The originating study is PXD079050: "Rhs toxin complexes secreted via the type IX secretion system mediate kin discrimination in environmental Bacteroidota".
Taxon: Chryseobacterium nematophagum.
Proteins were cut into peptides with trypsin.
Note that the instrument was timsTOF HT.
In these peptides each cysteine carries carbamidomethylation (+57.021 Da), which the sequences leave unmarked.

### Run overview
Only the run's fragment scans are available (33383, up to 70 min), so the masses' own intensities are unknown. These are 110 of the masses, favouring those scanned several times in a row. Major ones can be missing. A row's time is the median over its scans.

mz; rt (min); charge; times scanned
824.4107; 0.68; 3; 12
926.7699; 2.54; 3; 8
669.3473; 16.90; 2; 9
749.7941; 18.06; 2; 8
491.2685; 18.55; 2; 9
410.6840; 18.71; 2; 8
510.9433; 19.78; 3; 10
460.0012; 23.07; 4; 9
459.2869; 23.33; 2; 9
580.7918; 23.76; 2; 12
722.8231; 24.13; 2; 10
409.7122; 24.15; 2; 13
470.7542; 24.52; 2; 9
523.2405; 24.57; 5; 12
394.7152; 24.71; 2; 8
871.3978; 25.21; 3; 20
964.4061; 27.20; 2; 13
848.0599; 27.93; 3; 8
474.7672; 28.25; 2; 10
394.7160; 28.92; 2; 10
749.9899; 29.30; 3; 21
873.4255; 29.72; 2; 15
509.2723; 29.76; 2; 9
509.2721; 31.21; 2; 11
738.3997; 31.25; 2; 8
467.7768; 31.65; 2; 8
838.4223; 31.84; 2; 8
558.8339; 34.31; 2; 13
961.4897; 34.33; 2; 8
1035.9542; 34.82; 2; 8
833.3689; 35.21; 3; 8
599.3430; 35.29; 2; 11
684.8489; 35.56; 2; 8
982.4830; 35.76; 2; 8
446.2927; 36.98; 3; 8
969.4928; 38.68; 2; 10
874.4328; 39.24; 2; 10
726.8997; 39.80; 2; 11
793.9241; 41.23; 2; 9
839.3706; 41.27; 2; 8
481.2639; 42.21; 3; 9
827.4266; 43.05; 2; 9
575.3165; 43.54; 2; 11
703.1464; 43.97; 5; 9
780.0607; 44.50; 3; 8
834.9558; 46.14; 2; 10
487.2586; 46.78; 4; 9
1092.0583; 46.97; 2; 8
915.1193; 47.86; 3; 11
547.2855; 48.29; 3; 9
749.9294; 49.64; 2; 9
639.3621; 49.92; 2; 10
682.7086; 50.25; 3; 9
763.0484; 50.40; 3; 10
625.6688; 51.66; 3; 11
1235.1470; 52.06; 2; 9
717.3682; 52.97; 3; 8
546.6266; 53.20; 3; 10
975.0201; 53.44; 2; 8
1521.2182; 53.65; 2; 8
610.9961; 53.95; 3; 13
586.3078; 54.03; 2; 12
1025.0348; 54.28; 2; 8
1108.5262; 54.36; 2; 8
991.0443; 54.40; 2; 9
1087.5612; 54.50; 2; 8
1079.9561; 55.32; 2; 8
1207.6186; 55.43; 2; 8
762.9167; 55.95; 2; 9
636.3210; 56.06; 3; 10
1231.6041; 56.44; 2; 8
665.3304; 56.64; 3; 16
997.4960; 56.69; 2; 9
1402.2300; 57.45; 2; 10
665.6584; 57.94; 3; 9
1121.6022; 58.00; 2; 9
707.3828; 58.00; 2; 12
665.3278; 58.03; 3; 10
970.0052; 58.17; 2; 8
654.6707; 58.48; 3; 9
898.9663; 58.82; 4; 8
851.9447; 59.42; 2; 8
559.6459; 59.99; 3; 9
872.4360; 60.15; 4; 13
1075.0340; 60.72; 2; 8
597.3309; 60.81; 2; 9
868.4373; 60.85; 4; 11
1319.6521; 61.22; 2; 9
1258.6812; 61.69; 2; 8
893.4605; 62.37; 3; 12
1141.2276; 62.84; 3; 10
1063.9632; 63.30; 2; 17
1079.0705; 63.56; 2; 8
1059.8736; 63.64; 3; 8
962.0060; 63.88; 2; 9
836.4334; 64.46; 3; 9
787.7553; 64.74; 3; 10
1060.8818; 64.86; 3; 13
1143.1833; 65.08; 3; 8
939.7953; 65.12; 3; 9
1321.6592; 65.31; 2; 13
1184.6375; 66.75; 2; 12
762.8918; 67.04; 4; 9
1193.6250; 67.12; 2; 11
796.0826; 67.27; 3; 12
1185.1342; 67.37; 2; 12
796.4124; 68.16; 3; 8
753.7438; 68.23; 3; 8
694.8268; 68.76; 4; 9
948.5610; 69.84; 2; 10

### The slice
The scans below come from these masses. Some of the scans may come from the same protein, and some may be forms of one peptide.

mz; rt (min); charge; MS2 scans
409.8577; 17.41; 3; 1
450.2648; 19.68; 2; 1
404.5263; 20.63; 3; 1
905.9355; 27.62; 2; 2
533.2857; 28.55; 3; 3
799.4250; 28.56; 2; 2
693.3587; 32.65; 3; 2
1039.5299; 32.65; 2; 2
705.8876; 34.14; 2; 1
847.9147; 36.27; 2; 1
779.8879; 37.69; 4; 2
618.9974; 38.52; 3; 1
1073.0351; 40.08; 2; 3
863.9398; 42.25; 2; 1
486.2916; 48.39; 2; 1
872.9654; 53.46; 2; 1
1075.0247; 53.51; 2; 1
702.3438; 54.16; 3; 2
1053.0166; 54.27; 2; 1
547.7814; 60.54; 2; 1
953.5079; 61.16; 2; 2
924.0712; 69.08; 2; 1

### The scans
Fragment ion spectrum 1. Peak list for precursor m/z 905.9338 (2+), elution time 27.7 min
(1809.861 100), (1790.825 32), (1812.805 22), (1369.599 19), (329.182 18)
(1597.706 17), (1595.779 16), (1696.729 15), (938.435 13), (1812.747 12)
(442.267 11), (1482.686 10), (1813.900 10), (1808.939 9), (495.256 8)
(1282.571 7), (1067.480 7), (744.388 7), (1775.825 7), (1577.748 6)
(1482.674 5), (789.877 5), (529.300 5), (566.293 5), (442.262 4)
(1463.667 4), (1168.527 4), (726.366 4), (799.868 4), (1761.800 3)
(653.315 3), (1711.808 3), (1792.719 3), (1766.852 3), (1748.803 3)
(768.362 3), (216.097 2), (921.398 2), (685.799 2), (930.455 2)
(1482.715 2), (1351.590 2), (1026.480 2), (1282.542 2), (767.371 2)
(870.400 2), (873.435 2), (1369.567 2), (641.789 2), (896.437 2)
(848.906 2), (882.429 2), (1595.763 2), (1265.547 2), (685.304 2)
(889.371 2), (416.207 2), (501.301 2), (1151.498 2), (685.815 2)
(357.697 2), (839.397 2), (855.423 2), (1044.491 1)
Candidates, best first:
#1 SQLISNTEGNNSANFSK - 99%
Source protein: S9 family peptidase (D1632_15785, A0A3M7L8B7)
Matched peaks:
216.097: b2
329.182: b3
442.267: b4
495.256: y4
501.301: a5
529.300: b5
566.293: y5
641.789: y12^2+
685.304: y13^2+
685.799: y13^2+ isotope
744.388: b7
767.371: y7
789.877: y15-17^2+
855.423: b8-18
873.435: b8
921.398: y9-17
930.455: b9
938.435: y9
1026.480: b10-18
1044.491: b10
1067.480: y10
1151.498: y11-17
1168.527: y11
1265.547: y12-17
1282.571: y12
1351.590: y13-18
1369.599: y13
1482.686: y14
1595.763: y15

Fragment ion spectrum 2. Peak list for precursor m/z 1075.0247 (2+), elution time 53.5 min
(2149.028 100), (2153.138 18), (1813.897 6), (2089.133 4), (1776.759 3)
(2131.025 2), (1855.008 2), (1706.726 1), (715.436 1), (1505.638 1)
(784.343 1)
Candidates, best first:
#1 MGFPDVHEDAATYAAEALLK - 90%
Source protein: Hydroxymethylglutaryl-CoA synthase family protein (D1632_07395, A0A3M7LA70)
Matched peaks:
715.436: y7
784.343: b7
1505.638: b14
1776.759: b17
1813.897: y17
2149.028: prec

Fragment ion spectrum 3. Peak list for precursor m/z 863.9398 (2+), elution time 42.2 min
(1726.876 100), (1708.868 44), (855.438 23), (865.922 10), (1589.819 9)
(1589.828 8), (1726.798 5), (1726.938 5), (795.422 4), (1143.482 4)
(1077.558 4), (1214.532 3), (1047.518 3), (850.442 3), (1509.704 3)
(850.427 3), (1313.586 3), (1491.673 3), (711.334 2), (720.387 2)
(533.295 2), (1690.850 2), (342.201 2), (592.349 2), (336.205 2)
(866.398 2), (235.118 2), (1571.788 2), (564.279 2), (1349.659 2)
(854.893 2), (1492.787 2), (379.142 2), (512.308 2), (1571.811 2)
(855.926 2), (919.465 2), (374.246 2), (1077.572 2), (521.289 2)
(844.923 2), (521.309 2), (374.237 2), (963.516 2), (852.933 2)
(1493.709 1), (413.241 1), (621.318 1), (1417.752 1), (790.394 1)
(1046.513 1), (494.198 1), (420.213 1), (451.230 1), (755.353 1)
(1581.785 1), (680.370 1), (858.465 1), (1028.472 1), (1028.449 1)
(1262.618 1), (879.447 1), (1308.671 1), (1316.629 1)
Candidates, best first:
#1 HPLTDNGLAQFIADSK - 99%
Source protein: Probable transaldolase (fsa, A0A3M7L8T4)
Matched peaks:
235.118: b2
420.213: y4
451.230: b9-18^2+
533.295: y5
564.279: b5
680.370: y6
790.394: y7-18
795.422: y15^2+
855.438: prec-17^2+
879.447: y8
919.465: b9
1047.518: b10
1492.787: y14
1493.709: b14
1571.811: y15-18
1589.819: y15
1726.876: prec
Probable second peptide in the scan: AFCSGQNLEEAFAVGK, charge 2, m/z 864.40; its peaks: b3 379.142, y5 521.309, y6 592.349, y8 850.427, y9 963.516, y10 1077.558, y14 1509.704

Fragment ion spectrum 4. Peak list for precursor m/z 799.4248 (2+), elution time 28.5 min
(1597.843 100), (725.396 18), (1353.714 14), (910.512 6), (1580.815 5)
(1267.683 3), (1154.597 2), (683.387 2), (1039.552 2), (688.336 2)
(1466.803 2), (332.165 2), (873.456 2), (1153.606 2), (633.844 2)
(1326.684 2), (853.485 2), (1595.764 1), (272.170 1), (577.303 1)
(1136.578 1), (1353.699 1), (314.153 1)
Candidates, best first:
#1 MISLNEGKPVQEPR - 99%
Source protein: S9 family peptidase (D1632_15785, A0A3M7L8B7)
Matched peaks:
272.170: y2
314.153: b3-18
332.165: b3
577.303: y10^2+
633.844: y11^2+
688.336: b6
725.396: y6
853.485: y7
873.456: b8
910.512: y8
1039.552: y9
1136.578: y10-17
1153.606: y10
1326.684: b12
1353.714: y12
1466.803: y13
1597.843: prec

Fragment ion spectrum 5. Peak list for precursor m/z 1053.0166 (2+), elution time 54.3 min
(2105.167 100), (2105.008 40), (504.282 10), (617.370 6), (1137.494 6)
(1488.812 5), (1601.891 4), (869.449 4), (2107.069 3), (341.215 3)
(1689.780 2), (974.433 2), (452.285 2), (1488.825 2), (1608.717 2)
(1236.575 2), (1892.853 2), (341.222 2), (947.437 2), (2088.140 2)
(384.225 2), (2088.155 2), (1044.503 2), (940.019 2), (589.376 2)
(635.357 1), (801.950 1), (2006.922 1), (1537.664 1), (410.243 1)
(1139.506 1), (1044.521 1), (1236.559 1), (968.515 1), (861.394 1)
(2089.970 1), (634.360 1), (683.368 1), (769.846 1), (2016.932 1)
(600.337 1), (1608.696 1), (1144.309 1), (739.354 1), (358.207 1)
Candidates, best first:
#1 VLNGLADWVYEEEFGHAR - 90%
Source protein: S9 family peptidase (D1632_15785, A0A3M7L8B7)
Matched peaks:
384.225: b4
683.368: b7
861.394: y14^2+
869.449: b8
968.515: b9
974.433: y8
1044.503: prec-17^2+
1137.494: y9
1236.559: y10
1537.664: y12
1608.717: y13
1892.853: y16
2105.008: prec

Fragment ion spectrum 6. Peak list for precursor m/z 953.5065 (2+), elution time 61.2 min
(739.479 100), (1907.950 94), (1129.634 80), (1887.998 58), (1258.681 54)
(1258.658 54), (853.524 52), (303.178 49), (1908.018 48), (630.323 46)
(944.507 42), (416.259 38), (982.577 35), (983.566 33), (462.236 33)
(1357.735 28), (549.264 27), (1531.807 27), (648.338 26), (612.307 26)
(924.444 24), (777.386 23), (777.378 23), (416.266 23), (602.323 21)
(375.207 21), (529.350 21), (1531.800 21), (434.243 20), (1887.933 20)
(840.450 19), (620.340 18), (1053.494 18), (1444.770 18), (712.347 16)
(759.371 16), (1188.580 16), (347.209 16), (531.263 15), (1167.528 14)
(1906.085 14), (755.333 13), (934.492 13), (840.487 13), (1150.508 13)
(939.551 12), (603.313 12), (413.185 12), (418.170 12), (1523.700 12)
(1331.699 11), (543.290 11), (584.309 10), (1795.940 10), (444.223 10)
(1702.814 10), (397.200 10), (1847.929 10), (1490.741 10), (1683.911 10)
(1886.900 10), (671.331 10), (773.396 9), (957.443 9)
Candidates, best first:
#1 GFGLSSVEFENPLLIGAR - 99%
Source protein: Hydroxymethylglutaryl-CoA synthase family protein (D1632_07395, A0A3M7LA70)
Matched peaks:
303.178: y3
347.209: a4
375.207: b4
416.259: y4
444.223: b5-18
462.236: b5
529.350: y5
531.263: b6-18
549.264: b6
620.340: a7
630.323: b7-18
648.338: b7
739.479: y7
759.371: b8-18
777.378: b8
853.524: y8
924.444: b9
944.507: prec-18^2+
982.577: y9
1053.494: b10
1129.634: y10
1150.508: b11-17
1167.528: b11
1258.681: y11
1357.735: y12
1444.770: y13
1490.741: b14
1531.807: y14
1683.911: y16-18

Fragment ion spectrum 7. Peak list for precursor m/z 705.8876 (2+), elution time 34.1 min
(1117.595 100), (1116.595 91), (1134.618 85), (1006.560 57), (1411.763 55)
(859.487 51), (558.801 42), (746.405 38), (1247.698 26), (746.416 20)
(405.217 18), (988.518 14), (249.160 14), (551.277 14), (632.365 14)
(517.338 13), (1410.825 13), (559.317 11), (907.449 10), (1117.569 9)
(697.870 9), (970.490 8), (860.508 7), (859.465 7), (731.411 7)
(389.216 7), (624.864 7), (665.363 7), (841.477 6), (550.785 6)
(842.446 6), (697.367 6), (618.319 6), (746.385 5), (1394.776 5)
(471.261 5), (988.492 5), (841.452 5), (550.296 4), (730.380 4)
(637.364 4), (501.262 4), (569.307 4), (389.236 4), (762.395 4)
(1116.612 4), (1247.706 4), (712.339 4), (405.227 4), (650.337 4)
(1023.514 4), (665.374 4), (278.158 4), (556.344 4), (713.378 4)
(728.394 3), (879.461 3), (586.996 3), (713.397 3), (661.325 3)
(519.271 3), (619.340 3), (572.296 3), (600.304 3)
Candidates, best first:
#1 YIQFINDKIEK - 98%
Source protein: Hydroxymethylglutaryl-CoA synthase family protein (D1632_07395, A0A3M7LA70)
Matched peaks:
249.160: a2
389.216: int. IQF
389.236: y3
405.217: b3
471.261: int. INDK
517.338: y4
558.801: y9-18^2+
559.317: b9-18^2+
632.365: y5
665.363: b5
697.367: prec-17^2+
697.870: prec-17^2+ isotope
728.394: y6-18
746.405: y6
762.395: b6-17
841.477: y7-18
842.446: y7-17
859.487: y7
1006.560: y8
1116.612: y9-18
1117.595: b9-18
1134.618: y9
1247.698: y10

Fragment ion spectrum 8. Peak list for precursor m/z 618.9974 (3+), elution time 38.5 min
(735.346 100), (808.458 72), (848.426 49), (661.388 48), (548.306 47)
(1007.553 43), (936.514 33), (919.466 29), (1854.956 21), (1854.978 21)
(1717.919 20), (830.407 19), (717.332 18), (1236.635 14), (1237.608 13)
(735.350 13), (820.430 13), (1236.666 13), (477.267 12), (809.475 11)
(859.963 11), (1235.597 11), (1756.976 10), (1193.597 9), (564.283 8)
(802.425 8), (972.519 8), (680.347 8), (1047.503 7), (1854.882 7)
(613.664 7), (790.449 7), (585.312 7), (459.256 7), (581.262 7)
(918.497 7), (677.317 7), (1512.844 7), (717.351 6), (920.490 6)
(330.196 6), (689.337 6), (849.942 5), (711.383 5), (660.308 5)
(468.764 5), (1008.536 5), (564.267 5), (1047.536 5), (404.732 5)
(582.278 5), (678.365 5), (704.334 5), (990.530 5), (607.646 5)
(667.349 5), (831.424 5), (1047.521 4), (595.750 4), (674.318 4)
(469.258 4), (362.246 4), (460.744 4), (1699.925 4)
Compared with scan 3, this peptide measures about 128.11 Da heavier. Shared peaks include that scan's b5, b9 and b10. Shifted by that mass: that scan's y4 to 548.306 (y5 here), y5 to 661.388 (y6 here), y6 to 808.458 (y7 here), y8 to 1007.553 (y9 here), y15 to 1717.919 (y16 here).
Candidates, best first:
#1 HPLTDNGLAQFIADSKK - 99%
Source protein: Probable transaldolase (fsa, A0A3M7L8T4)
Matched peaks:
330.196: b3-18
404.732: y7^2+
459.256: y4-18
468.764: y8^2+
477.267: y4
548.306: y5
564.283: b5
660.308: b6-18
661.388: y6
717.332: b7-18
735.346: b7
790.449: y7-18
802.425: y15-17^2+
808.458: y7
820.430: a8
830.407: b8-18
848.426: b8
918.497: y8-18
919.466: b9
936.514: y8
990.530: y9-17
1007.553: y9
1047.521: b10
1717.919: y16
1854.978: prec

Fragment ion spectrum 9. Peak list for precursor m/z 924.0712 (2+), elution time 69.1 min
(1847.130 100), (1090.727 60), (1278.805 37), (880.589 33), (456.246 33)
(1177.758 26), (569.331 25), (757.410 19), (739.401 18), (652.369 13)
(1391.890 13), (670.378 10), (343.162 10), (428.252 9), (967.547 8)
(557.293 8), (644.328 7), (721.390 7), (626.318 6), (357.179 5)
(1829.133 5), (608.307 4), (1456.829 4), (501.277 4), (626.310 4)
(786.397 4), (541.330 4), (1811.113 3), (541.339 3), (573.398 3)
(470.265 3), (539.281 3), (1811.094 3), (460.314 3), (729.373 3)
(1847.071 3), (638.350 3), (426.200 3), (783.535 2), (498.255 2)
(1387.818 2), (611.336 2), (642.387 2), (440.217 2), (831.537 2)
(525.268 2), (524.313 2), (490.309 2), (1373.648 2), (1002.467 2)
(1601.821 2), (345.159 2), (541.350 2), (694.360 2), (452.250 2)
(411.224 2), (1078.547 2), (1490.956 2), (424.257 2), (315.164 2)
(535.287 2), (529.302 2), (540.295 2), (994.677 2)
Candidates, best first:
#1 IGADVITSPLPPILSLLK - 99%
Source protein: Probable transaldolase (fsa, A0A3M7L8T4)
Matched peaks:
343.162: int. GADV
357.179: b4
428.252: a5
456.246: b5
460.314: y4
541.339: a6
569.331: b6
573.398: y5
642.387: a7
652.369: b7-18
670.378: b7
739.401: b8-18
757.410: b8
783.535: y7
880.589: y8
967.547: b10
1090.727: y10
1177.758: y11
1278.805: y12
1387.818: b14
1391.890: y13
1490.956: y14
1847.130: prec

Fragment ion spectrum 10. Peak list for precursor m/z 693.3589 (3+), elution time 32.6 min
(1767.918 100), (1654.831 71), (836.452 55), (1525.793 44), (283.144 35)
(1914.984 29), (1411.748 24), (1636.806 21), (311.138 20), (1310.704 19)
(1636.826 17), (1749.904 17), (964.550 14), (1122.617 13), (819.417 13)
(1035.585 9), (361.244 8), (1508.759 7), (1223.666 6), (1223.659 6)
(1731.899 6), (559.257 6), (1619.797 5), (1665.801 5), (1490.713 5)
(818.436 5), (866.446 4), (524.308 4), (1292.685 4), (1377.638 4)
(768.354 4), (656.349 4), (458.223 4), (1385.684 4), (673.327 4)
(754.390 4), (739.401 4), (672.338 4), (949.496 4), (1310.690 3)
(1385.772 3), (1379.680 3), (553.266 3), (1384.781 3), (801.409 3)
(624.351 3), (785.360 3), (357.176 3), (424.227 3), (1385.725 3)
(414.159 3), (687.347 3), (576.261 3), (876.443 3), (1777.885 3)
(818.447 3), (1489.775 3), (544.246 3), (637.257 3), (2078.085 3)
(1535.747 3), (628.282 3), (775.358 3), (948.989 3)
Candidates, best first:
#1 YFIENTSTSAKPNTYTLK - 99%
Source protein: S9 family peptidase (D1632_15785, A0A3M7L8B7)
Matched peaks:
283.144: a2
311.138: b2
357.176: int. IEN
361.244: y3
424.227: b3
458.223: int. IENT
524.308: y4
553.266: b4
687.347: prec-18^3+
739.401: y6
754.390: y14-18^2+
768.354: b6
818.436: y7-18
819.417: y7-17
836.452: y7
948.989: y17-18^2+
949.496: y17-18^2+ isotope
964.550: y8
1035.585: y9
1122.617: y10
1223.666: y11
1292.685: y12-18
1310.690: y12
1411.748: y13
1508.759: y14-17
1525.793: y14
1636.826: y15-18
1654.831: y15
1749.904: y16-18
1767.918: y16
1914.984: y17

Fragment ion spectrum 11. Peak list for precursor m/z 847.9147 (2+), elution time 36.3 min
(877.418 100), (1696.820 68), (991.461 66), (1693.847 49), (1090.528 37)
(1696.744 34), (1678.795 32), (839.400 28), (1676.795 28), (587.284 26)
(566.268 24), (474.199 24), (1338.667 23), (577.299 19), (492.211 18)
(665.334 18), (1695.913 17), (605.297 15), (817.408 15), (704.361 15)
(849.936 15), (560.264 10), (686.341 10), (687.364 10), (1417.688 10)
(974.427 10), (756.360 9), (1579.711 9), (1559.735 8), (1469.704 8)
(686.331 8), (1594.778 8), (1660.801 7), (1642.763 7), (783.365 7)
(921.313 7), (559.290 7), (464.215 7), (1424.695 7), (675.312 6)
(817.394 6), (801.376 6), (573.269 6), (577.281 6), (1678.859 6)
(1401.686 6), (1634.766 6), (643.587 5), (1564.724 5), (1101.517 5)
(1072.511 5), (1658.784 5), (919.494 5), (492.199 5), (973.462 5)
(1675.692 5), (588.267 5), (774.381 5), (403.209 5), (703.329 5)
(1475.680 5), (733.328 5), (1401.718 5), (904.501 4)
Candidates, best first:
#1 FENTIVNPDVYNNR - 99%
Source protein: Uncharacterized protein (D1632_12210, A0A3M7L6M1)
Matched peaks:
403.209: y3
464.215: a4
474.199: b4-18
492.211: b4
566.268: y4
577.299: a5
587.284: b5-18
588.267: b5-17
605.297: b5
665.334: y5
704.361: b6
774.381: y13^2+
801.376: b7-17
839.400: prec-17^2+
877.418: y7
973.462: y8-18
974.427: y8-17
991.461: y8
1072.511: y9-18
1090.528: y9
1401.686: y12-17

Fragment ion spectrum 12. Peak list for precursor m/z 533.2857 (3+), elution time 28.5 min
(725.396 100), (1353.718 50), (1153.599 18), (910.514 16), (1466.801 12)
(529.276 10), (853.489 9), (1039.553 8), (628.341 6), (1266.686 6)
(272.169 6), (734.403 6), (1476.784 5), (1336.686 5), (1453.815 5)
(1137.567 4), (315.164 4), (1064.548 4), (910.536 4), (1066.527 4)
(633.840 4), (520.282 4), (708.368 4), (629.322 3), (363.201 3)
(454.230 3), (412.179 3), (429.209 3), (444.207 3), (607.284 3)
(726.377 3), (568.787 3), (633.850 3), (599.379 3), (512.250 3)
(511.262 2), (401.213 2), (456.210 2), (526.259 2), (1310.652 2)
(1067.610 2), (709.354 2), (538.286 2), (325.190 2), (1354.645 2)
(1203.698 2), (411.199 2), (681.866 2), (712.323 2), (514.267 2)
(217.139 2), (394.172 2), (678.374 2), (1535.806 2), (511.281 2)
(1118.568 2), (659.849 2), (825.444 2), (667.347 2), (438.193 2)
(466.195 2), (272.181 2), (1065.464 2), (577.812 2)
Same neutral mass as scan 4, at another charge and at about the same time. Recurring here: that scan's y6, y7, y8, y9, y10, y11^2+, y12 and y13.
Candidates, best first:
#1 MISLNEGKPVQEPR - 99%
Source protein: S9 family peptidase (D1632_15785, A0A3M7L8B7)
Matched peaks:
217.139: a2
272.169: y2
325.190: int. PVQ
363.201: y6^2+
401.213: y3
429.209: int. NEGK
444.207: int. SLNE
454.230: int. PVQE
511.262: y4-18
511.281: y9-18^2+
512.250: y4-17
520.282: y9^2+
529.276: y4
568.787: y10-17^2+
628.341: y5
633.840: y11^2+
708.368: y6-17
725.396: y6
853.489: y7
910.514: y8
1039.553: y9
1153.599: y10
1266.686: y11
1336.686: y12-17
1353.718: y12
1466.801: y13

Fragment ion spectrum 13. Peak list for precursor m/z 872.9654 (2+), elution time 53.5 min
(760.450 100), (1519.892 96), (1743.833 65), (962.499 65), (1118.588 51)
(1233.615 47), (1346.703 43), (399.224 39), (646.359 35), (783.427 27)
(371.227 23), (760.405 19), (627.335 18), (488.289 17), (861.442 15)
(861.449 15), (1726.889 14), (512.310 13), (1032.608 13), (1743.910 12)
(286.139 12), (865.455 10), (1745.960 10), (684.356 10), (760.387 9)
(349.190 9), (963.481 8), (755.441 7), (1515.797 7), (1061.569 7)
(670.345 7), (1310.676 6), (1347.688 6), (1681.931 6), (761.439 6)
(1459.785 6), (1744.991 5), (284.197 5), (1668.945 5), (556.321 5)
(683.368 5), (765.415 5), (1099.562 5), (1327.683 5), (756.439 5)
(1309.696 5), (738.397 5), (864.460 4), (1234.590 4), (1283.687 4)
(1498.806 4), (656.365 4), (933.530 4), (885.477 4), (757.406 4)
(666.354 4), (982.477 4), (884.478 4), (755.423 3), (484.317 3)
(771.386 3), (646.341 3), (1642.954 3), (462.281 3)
Candidates, best first:
#1 DLGILDGVTTNPSLMAK - 99%
Source protein: Probable transaldolase (fsa, A0A3M7L8T4)
Matched peaks:
284.197: int. LGI
286.139: b3
349.190: y3
371.227: a4
399.224: b4
484.317: a5
512.310: b5
627.335: b6
646.359: y6
656.365: a7
666.354: b7-18
684.356: b7
760.405: y7
765.415: b8-18
783.427: b8
861.449: y8
884.478: b9
885.477: b9 isotope
962.499: y9
1061.569: y10
1099.562: b11
1118.588: y11
1233.615: y12
1346.703: y13
1459.785: y14
1498.806: y15-18

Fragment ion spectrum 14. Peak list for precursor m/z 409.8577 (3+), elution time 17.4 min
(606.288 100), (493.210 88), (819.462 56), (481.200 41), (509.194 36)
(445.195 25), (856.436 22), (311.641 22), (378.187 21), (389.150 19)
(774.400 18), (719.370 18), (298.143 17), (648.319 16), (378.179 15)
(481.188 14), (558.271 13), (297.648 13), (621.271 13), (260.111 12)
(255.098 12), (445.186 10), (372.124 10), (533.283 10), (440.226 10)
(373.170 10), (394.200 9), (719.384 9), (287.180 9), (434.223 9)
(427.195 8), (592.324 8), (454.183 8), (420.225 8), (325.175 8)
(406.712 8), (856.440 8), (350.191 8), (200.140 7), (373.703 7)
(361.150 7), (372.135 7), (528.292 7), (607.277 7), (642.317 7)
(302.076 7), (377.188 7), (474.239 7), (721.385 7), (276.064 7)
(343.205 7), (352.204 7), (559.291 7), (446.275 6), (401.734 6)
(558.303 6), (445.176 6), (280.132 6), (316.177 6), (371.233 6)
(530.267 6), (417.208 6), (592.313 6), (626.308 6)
Candidates, best first:
#1 HSM[+15.9949]HIIDCAK - 99%
Source protein: Probable transaldolase (fsa, A0A3M7L8T4)
Matched peaks:
200.140: y2-18
255.098: b4^2+
311.641: b5^2+
361.150: y3-17
372.135: b3
378.179: y3
389.150: int. IDC
445.195: b4-64
481.200: a4
493.210: y4
509.194: b4
606.288: y5
719.370: y6
856.436: y7

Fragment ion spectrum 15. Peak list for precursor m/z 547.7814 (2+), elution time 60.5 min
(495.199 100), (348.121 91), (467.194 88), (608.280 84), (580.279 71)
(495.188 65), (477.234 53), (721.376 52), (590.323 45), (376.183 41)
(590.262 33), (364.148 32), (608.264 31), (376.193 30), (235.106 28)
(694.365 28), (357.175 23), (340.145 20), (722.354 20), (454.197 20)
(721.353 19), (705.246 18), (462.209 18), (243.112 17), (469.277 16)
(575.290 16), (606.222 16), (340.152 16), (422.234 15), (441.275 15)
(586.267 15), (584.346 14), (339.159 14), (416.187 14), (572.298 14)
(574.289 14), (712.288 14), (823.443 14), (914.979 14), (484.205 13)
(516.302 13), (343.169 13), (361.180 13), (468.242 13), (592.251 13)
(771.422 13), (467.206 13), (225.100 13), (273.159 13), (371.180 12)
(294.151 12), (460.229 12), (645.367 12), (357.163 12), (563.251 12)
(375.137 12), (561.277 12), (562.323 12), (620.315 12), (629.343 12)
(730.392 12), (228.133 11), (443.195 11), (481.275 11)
Candidates, best first:
#1 MTDFLLQNL - 95%
Source protein: S9 family peptidase (D1632_15785, A0A3M7L8B7)
Matched peaks:
228.133: y2-18
348.121: b3
357.175: y3-17
364.148: int. TDF
467.194: a4
469.277: y4-18
477.234: int. TDFL
495.188: b4
580.279: a5
590.262: b5-18
608.280: b5
721.353: b6

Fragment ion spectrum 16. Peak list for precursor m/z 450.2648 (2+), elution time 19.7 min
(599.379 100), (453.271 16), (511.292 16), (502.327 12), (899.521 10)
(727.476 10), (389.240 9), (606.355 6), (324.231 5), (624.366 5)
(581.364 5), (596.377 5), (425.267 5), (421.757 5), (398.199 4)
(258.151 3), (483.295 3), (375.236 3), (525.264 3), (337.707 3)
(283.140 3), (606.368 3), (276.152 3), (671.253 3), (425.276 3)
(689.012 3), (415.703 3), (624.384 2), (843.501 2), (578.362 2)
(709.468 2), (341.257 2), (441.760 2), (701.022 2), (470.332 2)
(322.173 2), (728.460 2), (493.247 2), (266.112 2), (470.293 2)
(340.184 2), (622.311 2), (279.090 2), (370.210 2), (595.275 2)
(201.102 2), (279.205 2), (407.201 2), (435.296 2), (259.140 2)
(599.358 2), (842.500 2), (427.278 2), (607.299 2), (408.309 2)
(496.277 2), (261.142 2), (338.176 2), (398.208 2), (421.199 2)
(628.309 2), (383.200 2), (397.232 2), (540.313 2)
Candidates, best first:
#1 GPDKLIEK - 90%
Source protein: Type VI secretion system contractile sheath protein TssC (D1631_14425, A0A3M7THN0)
Matched peaks:
276.152: y2
370.210: a4
389.240: y3
398.199: b4
421.757: y7^2+
483.295: a5
502.327: y4
511.292: b5
596.377: a6
606.355: b6-18
624.366: b6
842.500: y7
899.521: prec

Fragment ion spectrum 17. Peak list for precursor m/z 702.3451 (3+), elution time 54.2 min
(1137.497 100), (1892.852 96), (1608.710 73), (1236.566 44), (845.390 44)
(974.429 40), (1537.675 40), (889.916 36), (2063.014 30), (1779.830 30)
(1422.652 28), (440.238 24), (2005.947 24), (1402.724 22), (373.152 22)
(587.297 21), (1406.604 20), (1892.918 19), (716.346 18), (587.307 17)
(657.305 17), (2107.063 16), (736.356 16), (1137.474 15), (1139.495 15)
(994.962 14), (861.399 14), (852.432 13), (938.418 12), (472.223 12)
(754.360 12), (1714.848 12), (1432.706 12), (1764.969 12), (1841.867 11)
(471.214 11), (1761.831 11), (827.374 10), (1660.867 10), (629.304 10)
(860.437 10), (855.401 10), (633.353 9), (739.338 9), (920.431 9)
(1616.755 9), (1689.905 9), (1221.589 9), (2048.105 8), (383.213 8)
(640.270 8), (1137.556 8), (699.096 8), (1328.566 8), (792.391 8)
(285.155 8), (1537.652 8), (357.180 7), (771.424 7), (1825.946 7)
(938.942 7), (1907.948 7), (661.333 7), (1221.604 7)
Same neutral mass as scan 5, in a different charge state and at about the same time. The peaks in common include that scan's y8, y9, y10, y12, y13, y14^2+ and y16.
Candidates, best first:
#1 VLNGLADWVYEEEFGHAR - 99%
Source protein: S9 family peptidase (D1632_15785, A0A3M7L8B7)
Matched peaks:
285.155: int. LNG
357.180: int. GLAD
373.152: int. ADW
383.213: y3
440.238: y4
472.223: int. ADWV
587.307: y5
716.346: y6
827.374: y7-18
845.390: y7
852.432: b8-17
861.399: y14^2+
889.916: y15^2+
938.418: y16-17^2+
974.429: y8
994.962: y17-17^2+
1137.497: y9
1236.566: y10
1422.652: y11
1537.675: y12
1608.710: y13
1841.867: b16-18
1892.852: y16
2005.947: y17

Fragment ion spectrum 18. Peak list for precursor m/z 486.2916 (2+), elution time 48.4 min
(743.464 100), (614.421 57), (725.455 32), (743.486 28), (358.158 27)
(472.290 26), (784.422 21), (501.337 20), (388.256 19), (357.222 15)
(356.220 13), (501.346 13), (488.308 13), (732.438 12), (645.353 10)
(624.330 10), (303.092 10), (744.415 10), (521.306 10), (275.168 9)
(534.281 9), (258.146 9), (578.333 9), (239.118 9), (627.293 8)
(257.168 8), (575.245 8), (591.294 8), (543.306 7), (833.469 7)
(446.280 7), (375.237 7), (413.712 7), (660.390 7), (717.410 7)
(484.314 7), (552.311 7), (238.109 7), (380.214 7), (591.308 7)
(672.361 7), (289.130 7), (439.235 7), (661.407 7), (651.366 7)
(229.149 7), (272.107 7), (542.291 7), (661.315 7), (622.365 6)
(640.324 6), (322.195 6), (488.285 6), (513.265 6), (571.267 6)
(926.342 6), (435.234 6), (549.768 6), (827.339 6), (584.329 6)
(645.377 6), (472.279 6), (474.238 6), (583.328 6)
Candidates, best first:
#1 EILDIQLK - 25%
Source protein: Polyphosphate kinase (ppk1, A0A3M7LB05), if the peptide is right
Matched peaks:
356.220: b3
388.256: y3
484.314: y4-17
501.337: y4
584.329: b5

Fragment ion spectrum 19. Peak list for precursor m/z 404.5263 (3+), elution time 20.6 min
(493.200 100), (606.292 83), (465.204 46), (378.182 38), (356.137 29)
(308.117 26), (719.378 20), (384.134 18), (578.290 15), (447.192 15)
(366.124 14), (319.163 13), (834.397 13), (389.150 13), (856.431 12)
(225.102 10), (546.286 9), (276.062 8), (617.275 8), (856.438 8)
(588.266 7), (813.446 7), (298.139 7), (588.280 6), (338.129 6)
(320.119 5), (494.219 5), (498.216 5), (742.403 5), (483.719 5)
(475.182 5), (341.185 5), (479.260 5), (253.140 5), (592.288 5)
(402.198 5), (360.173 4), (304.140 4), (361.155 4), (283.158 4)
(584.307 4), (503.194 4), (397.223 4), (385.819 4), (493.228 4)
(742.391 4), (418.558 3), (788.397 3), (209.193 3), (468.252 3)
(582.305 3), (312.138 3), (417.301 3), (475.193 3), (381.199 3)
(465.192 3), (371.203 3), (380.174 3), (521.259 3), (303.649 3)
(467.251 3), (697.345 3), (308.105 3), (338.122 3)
Compared with scan 14, the neutral mass is about 15.99 Da lighter. Shared peaks include that scan's y3 and y7. Moved by the same mass, divided by the ion's charge: that scan's b3 to 356.137, b4 to 493.200, b5^2+ to 303.649.
Candidates, best first:
#1 HSMHIIDCAK - 99%
Source protein: Probable transaldolase (fsa, A0A3M7L8T4)
Matched peaks:
225.102: b2
303.649: b5^2+
338.129: b3-18
356.137: b3
360.173: y3-18
361.155: y3-17
378.182: y3
389.150: int. IDC
465.204: a4
475.182: b4-18
475.193: y4-18
479.260: int. HIID
493.200: b4
578.290: a5
588.266: b5-18
588.280: y5-18
606.292: b5
719.378: b6
834.397: b7
856.438: y7

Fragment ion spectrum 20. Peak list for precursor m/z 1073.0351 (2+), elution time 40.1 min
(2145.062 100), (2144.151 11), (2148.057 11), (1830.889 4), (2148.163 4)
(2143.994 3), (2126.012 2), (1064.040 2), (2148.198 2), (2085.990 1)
Candidates, best first:
#1 ATYMNLGKYEIEDQISAAK - 60%
Source protein: S9 family peptidase (D1632_15785, A0A3M7L8B7), if the peptide is right
Matched peaks:
1064.040: prec-18^2+
2145.062: prec

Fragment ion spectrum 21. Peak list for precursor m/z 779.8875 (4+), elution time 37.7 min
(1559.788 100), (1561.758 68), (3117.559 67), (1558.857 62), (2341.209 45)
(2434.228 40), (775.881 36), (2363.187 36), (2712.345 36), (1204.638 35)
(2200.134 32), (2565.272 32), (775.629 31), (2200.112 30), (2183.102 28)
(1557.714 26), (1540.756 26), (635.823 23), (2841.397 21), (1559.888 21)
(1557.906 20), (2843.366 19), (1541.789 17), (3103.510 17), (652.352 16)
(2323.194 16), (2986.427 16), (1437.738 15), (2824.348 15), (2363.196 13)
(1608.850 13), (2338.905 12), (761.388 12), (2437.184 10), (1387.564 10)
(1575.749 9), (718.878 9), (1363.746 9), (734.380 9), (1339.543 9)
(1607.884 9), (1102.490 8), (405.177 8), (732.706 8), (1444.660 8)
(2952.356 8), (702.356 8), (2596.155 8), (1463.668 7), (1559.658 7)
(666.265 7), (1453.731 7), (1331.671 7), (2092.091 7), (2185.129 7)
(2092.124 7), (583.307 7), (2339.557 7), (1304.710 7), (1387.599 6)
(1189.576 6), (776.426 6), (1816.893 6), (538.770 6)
Candidates, best first:
#1 QFEFMAYPDKNHGIYGGQTRPQLYQK - 90%
Source protein: S9 family peptidase (D1632_15785, A0A3M7L8B7)
Matched peaks:
405.177: b3
666.265: b5-17
775.629: prec-17^4+
775.881: prec-17^4+ isotope
776.426: y6
1608.850: y14
2183.102: y19-17
2200.134: y19
2363.187: y20
2434.228: y21
2565.272: y22
2712.345: y23
2824.348: b24-18
2841.397: y24

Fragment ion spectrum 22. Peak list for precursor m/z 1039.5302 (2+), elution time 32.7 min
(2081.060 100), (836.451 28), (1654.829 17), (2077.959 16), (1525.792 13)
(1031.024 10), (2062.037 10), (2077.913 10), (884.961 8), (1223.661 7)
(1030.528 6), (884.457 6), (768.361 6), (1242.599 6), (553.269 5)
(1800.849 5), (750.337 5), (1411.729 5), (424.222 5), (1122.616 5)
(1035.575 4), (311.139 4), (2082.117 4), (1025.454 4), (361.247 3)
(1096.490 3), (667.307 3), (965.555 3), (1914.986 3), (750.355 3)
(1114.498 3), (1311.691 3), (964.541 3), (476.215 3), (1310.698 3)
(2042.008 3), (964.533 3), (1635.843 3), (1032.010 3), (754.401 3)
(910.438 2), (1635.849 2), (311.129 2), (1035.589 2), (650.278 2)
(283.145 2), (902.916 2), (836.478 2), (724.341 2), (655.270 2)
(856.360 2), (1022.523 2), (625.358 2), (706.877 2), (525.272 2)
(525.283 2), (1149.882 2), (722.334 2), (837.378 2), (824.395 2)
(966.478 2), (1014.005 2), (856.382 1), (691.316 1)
The same neutral mass as scan 10, in a different charge state and at about the same time. Recurring here: scan 10's y9, y10, y11, y12, y13, y14, y15 and y17.
Candidates, best first:
#1 YFIENTSTSAKPNTYTLK - 99%
Source protein: S9 family peptidase (D1632_15785, A0A3M7L8B7)
Matched peaks:
283.145: a2
311.139: b2
361.247: y3
424.222: b3
476.215: int. PNTY
525.272: a4
553.269: b4
625.358: y5
650.278: b5-17
667.307: b5
750.355: b6-18
754.401: y14-18^2+
768.361: b6
836.451: y7
837.378: b7-18
884.457: y16^2+
884.961: y16^2+ isotope
964.541: y8
966.478: b17^2+
1025.454: b9-18
1030.528: prec-18^2+
1031.024: prec-17^2+
1035.589: y9
1096.490: b10-18
1114.498: b10
1122.616: y10
1223.661: y11
1242.599: b11
1310.698: y12
1311.691: y12 isotope
1411.729: y13
1525.792: y14
1654.829: y15
1800.849: b16-18
1914.986: y17

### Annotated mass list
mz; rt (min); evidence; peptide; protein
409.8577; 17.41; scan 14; HSM[+15.9949]HIIDCAK; fsa
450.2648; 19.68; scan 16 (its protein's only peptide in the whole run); GPDKLIEK; Type VI secretion system contractile sheath protein TssC (A0A3M7THN0) (rests on one peptide)
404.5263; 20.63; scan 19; HSMHIIDCAK; fsa
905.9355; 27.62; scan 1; SQLISNTEGNNSANFSK; S9 family peptidase (A0A3M7L8B7)
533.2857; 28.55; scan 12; MISLNEGKPVQEPR; S9 family peptidase (A0A3M7L8B7)
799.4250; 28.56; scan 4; MISLNEGKPVQEPR; S9 family peptidase (A0A3M7L8B7)
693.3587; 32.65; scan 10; YFIENTSTSAKPNTYTLK; S9 family peptidase (A0A3M7L8B7)
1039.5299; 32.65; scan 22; YFIENTSTSAKPNTYTLK; S9 family peptidase (A0A3M7L8B7)
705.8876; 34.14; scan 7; YIQFINDKIEK; Hydroxymethylglutaryl-CoA synthase family protein (A0A3M7LA70)
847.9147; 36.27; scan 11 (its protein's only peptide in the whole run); FENTIVNPDVYNNR; Uncharacterized protein (A0A3M7L6M1) (rests on one peptide)
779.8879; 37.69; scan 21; QFEFMAYPDKNHGIYGGQTRPQLYQK; S9 family peptidase (A0A3M7L8B7)
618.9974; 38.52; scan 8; HPLTDNGLAQFIADSKK; fsa
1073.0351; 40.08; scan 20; ATYMNLGKYEIEDQISAAK (uncertain); S9 family peptidase (A0A3M7L8B7), if the peptide is right
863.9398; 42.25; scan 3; HPLTDNGLAQFIADSK; fsa
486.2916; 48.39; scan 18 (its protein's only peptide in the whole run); EILDIQLK (only a guess); ppk1, if the peptide is right (rests on one peptide)
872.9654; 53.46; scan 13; DLGILDGVTTNPSLMAK; fsa
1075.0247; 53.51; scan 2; MGFPDVHEDAATYAAEALLK; Hydroxymethylglutaryl-CoA synthase family protein (A0A3M7LA70)
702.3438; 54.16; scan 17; VLNGLADWVYEEEFGHAR; S9 family peptidase (A0A3M7L8B7)
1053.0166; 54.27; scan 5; VLNGLADWVYEEEFGHAR; S9 family peptidase (A0A3M7L8B7)
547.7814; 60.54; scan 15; MTDFLLQNL; S9 family peptidase (A0A3M7L8B7)
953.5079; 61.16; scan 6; GFGLSSVEFENPLLIGAR; Hydroxymethylglutaryl-CoA synthase family protein (A0A3M7LA70)
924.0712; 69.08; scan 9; IGADVITSPLPPILSLLK; fsa

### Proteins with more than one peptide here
- Scans 1, 4, 5, 10, 12, 15, 17, 21 and 22: 6 peptides of S9 family peptidase (D1632_15785, A0A3M7L8B7). These scans cover residues 116-129, 167-184, 393-409, 413-430 and 675-709 of its 709 residues. Scan 20 may belong here too.
- Scans 2, 6 and 7: 3 peptides of Hydroxymethylglutaryl-CoA synthase family protein (D1632_07395, A0A3M7LA70). These scans cover residues 42-61, 306-316 and 419-436 of its 442 residues.
- Scans 3, 8, 9, 13, 14 and 19: 5 peptides of Probable transaldolase (fsa, A0A3M7L8T4). These scans cover residues 18-34 and 171-215 of its 217 residues.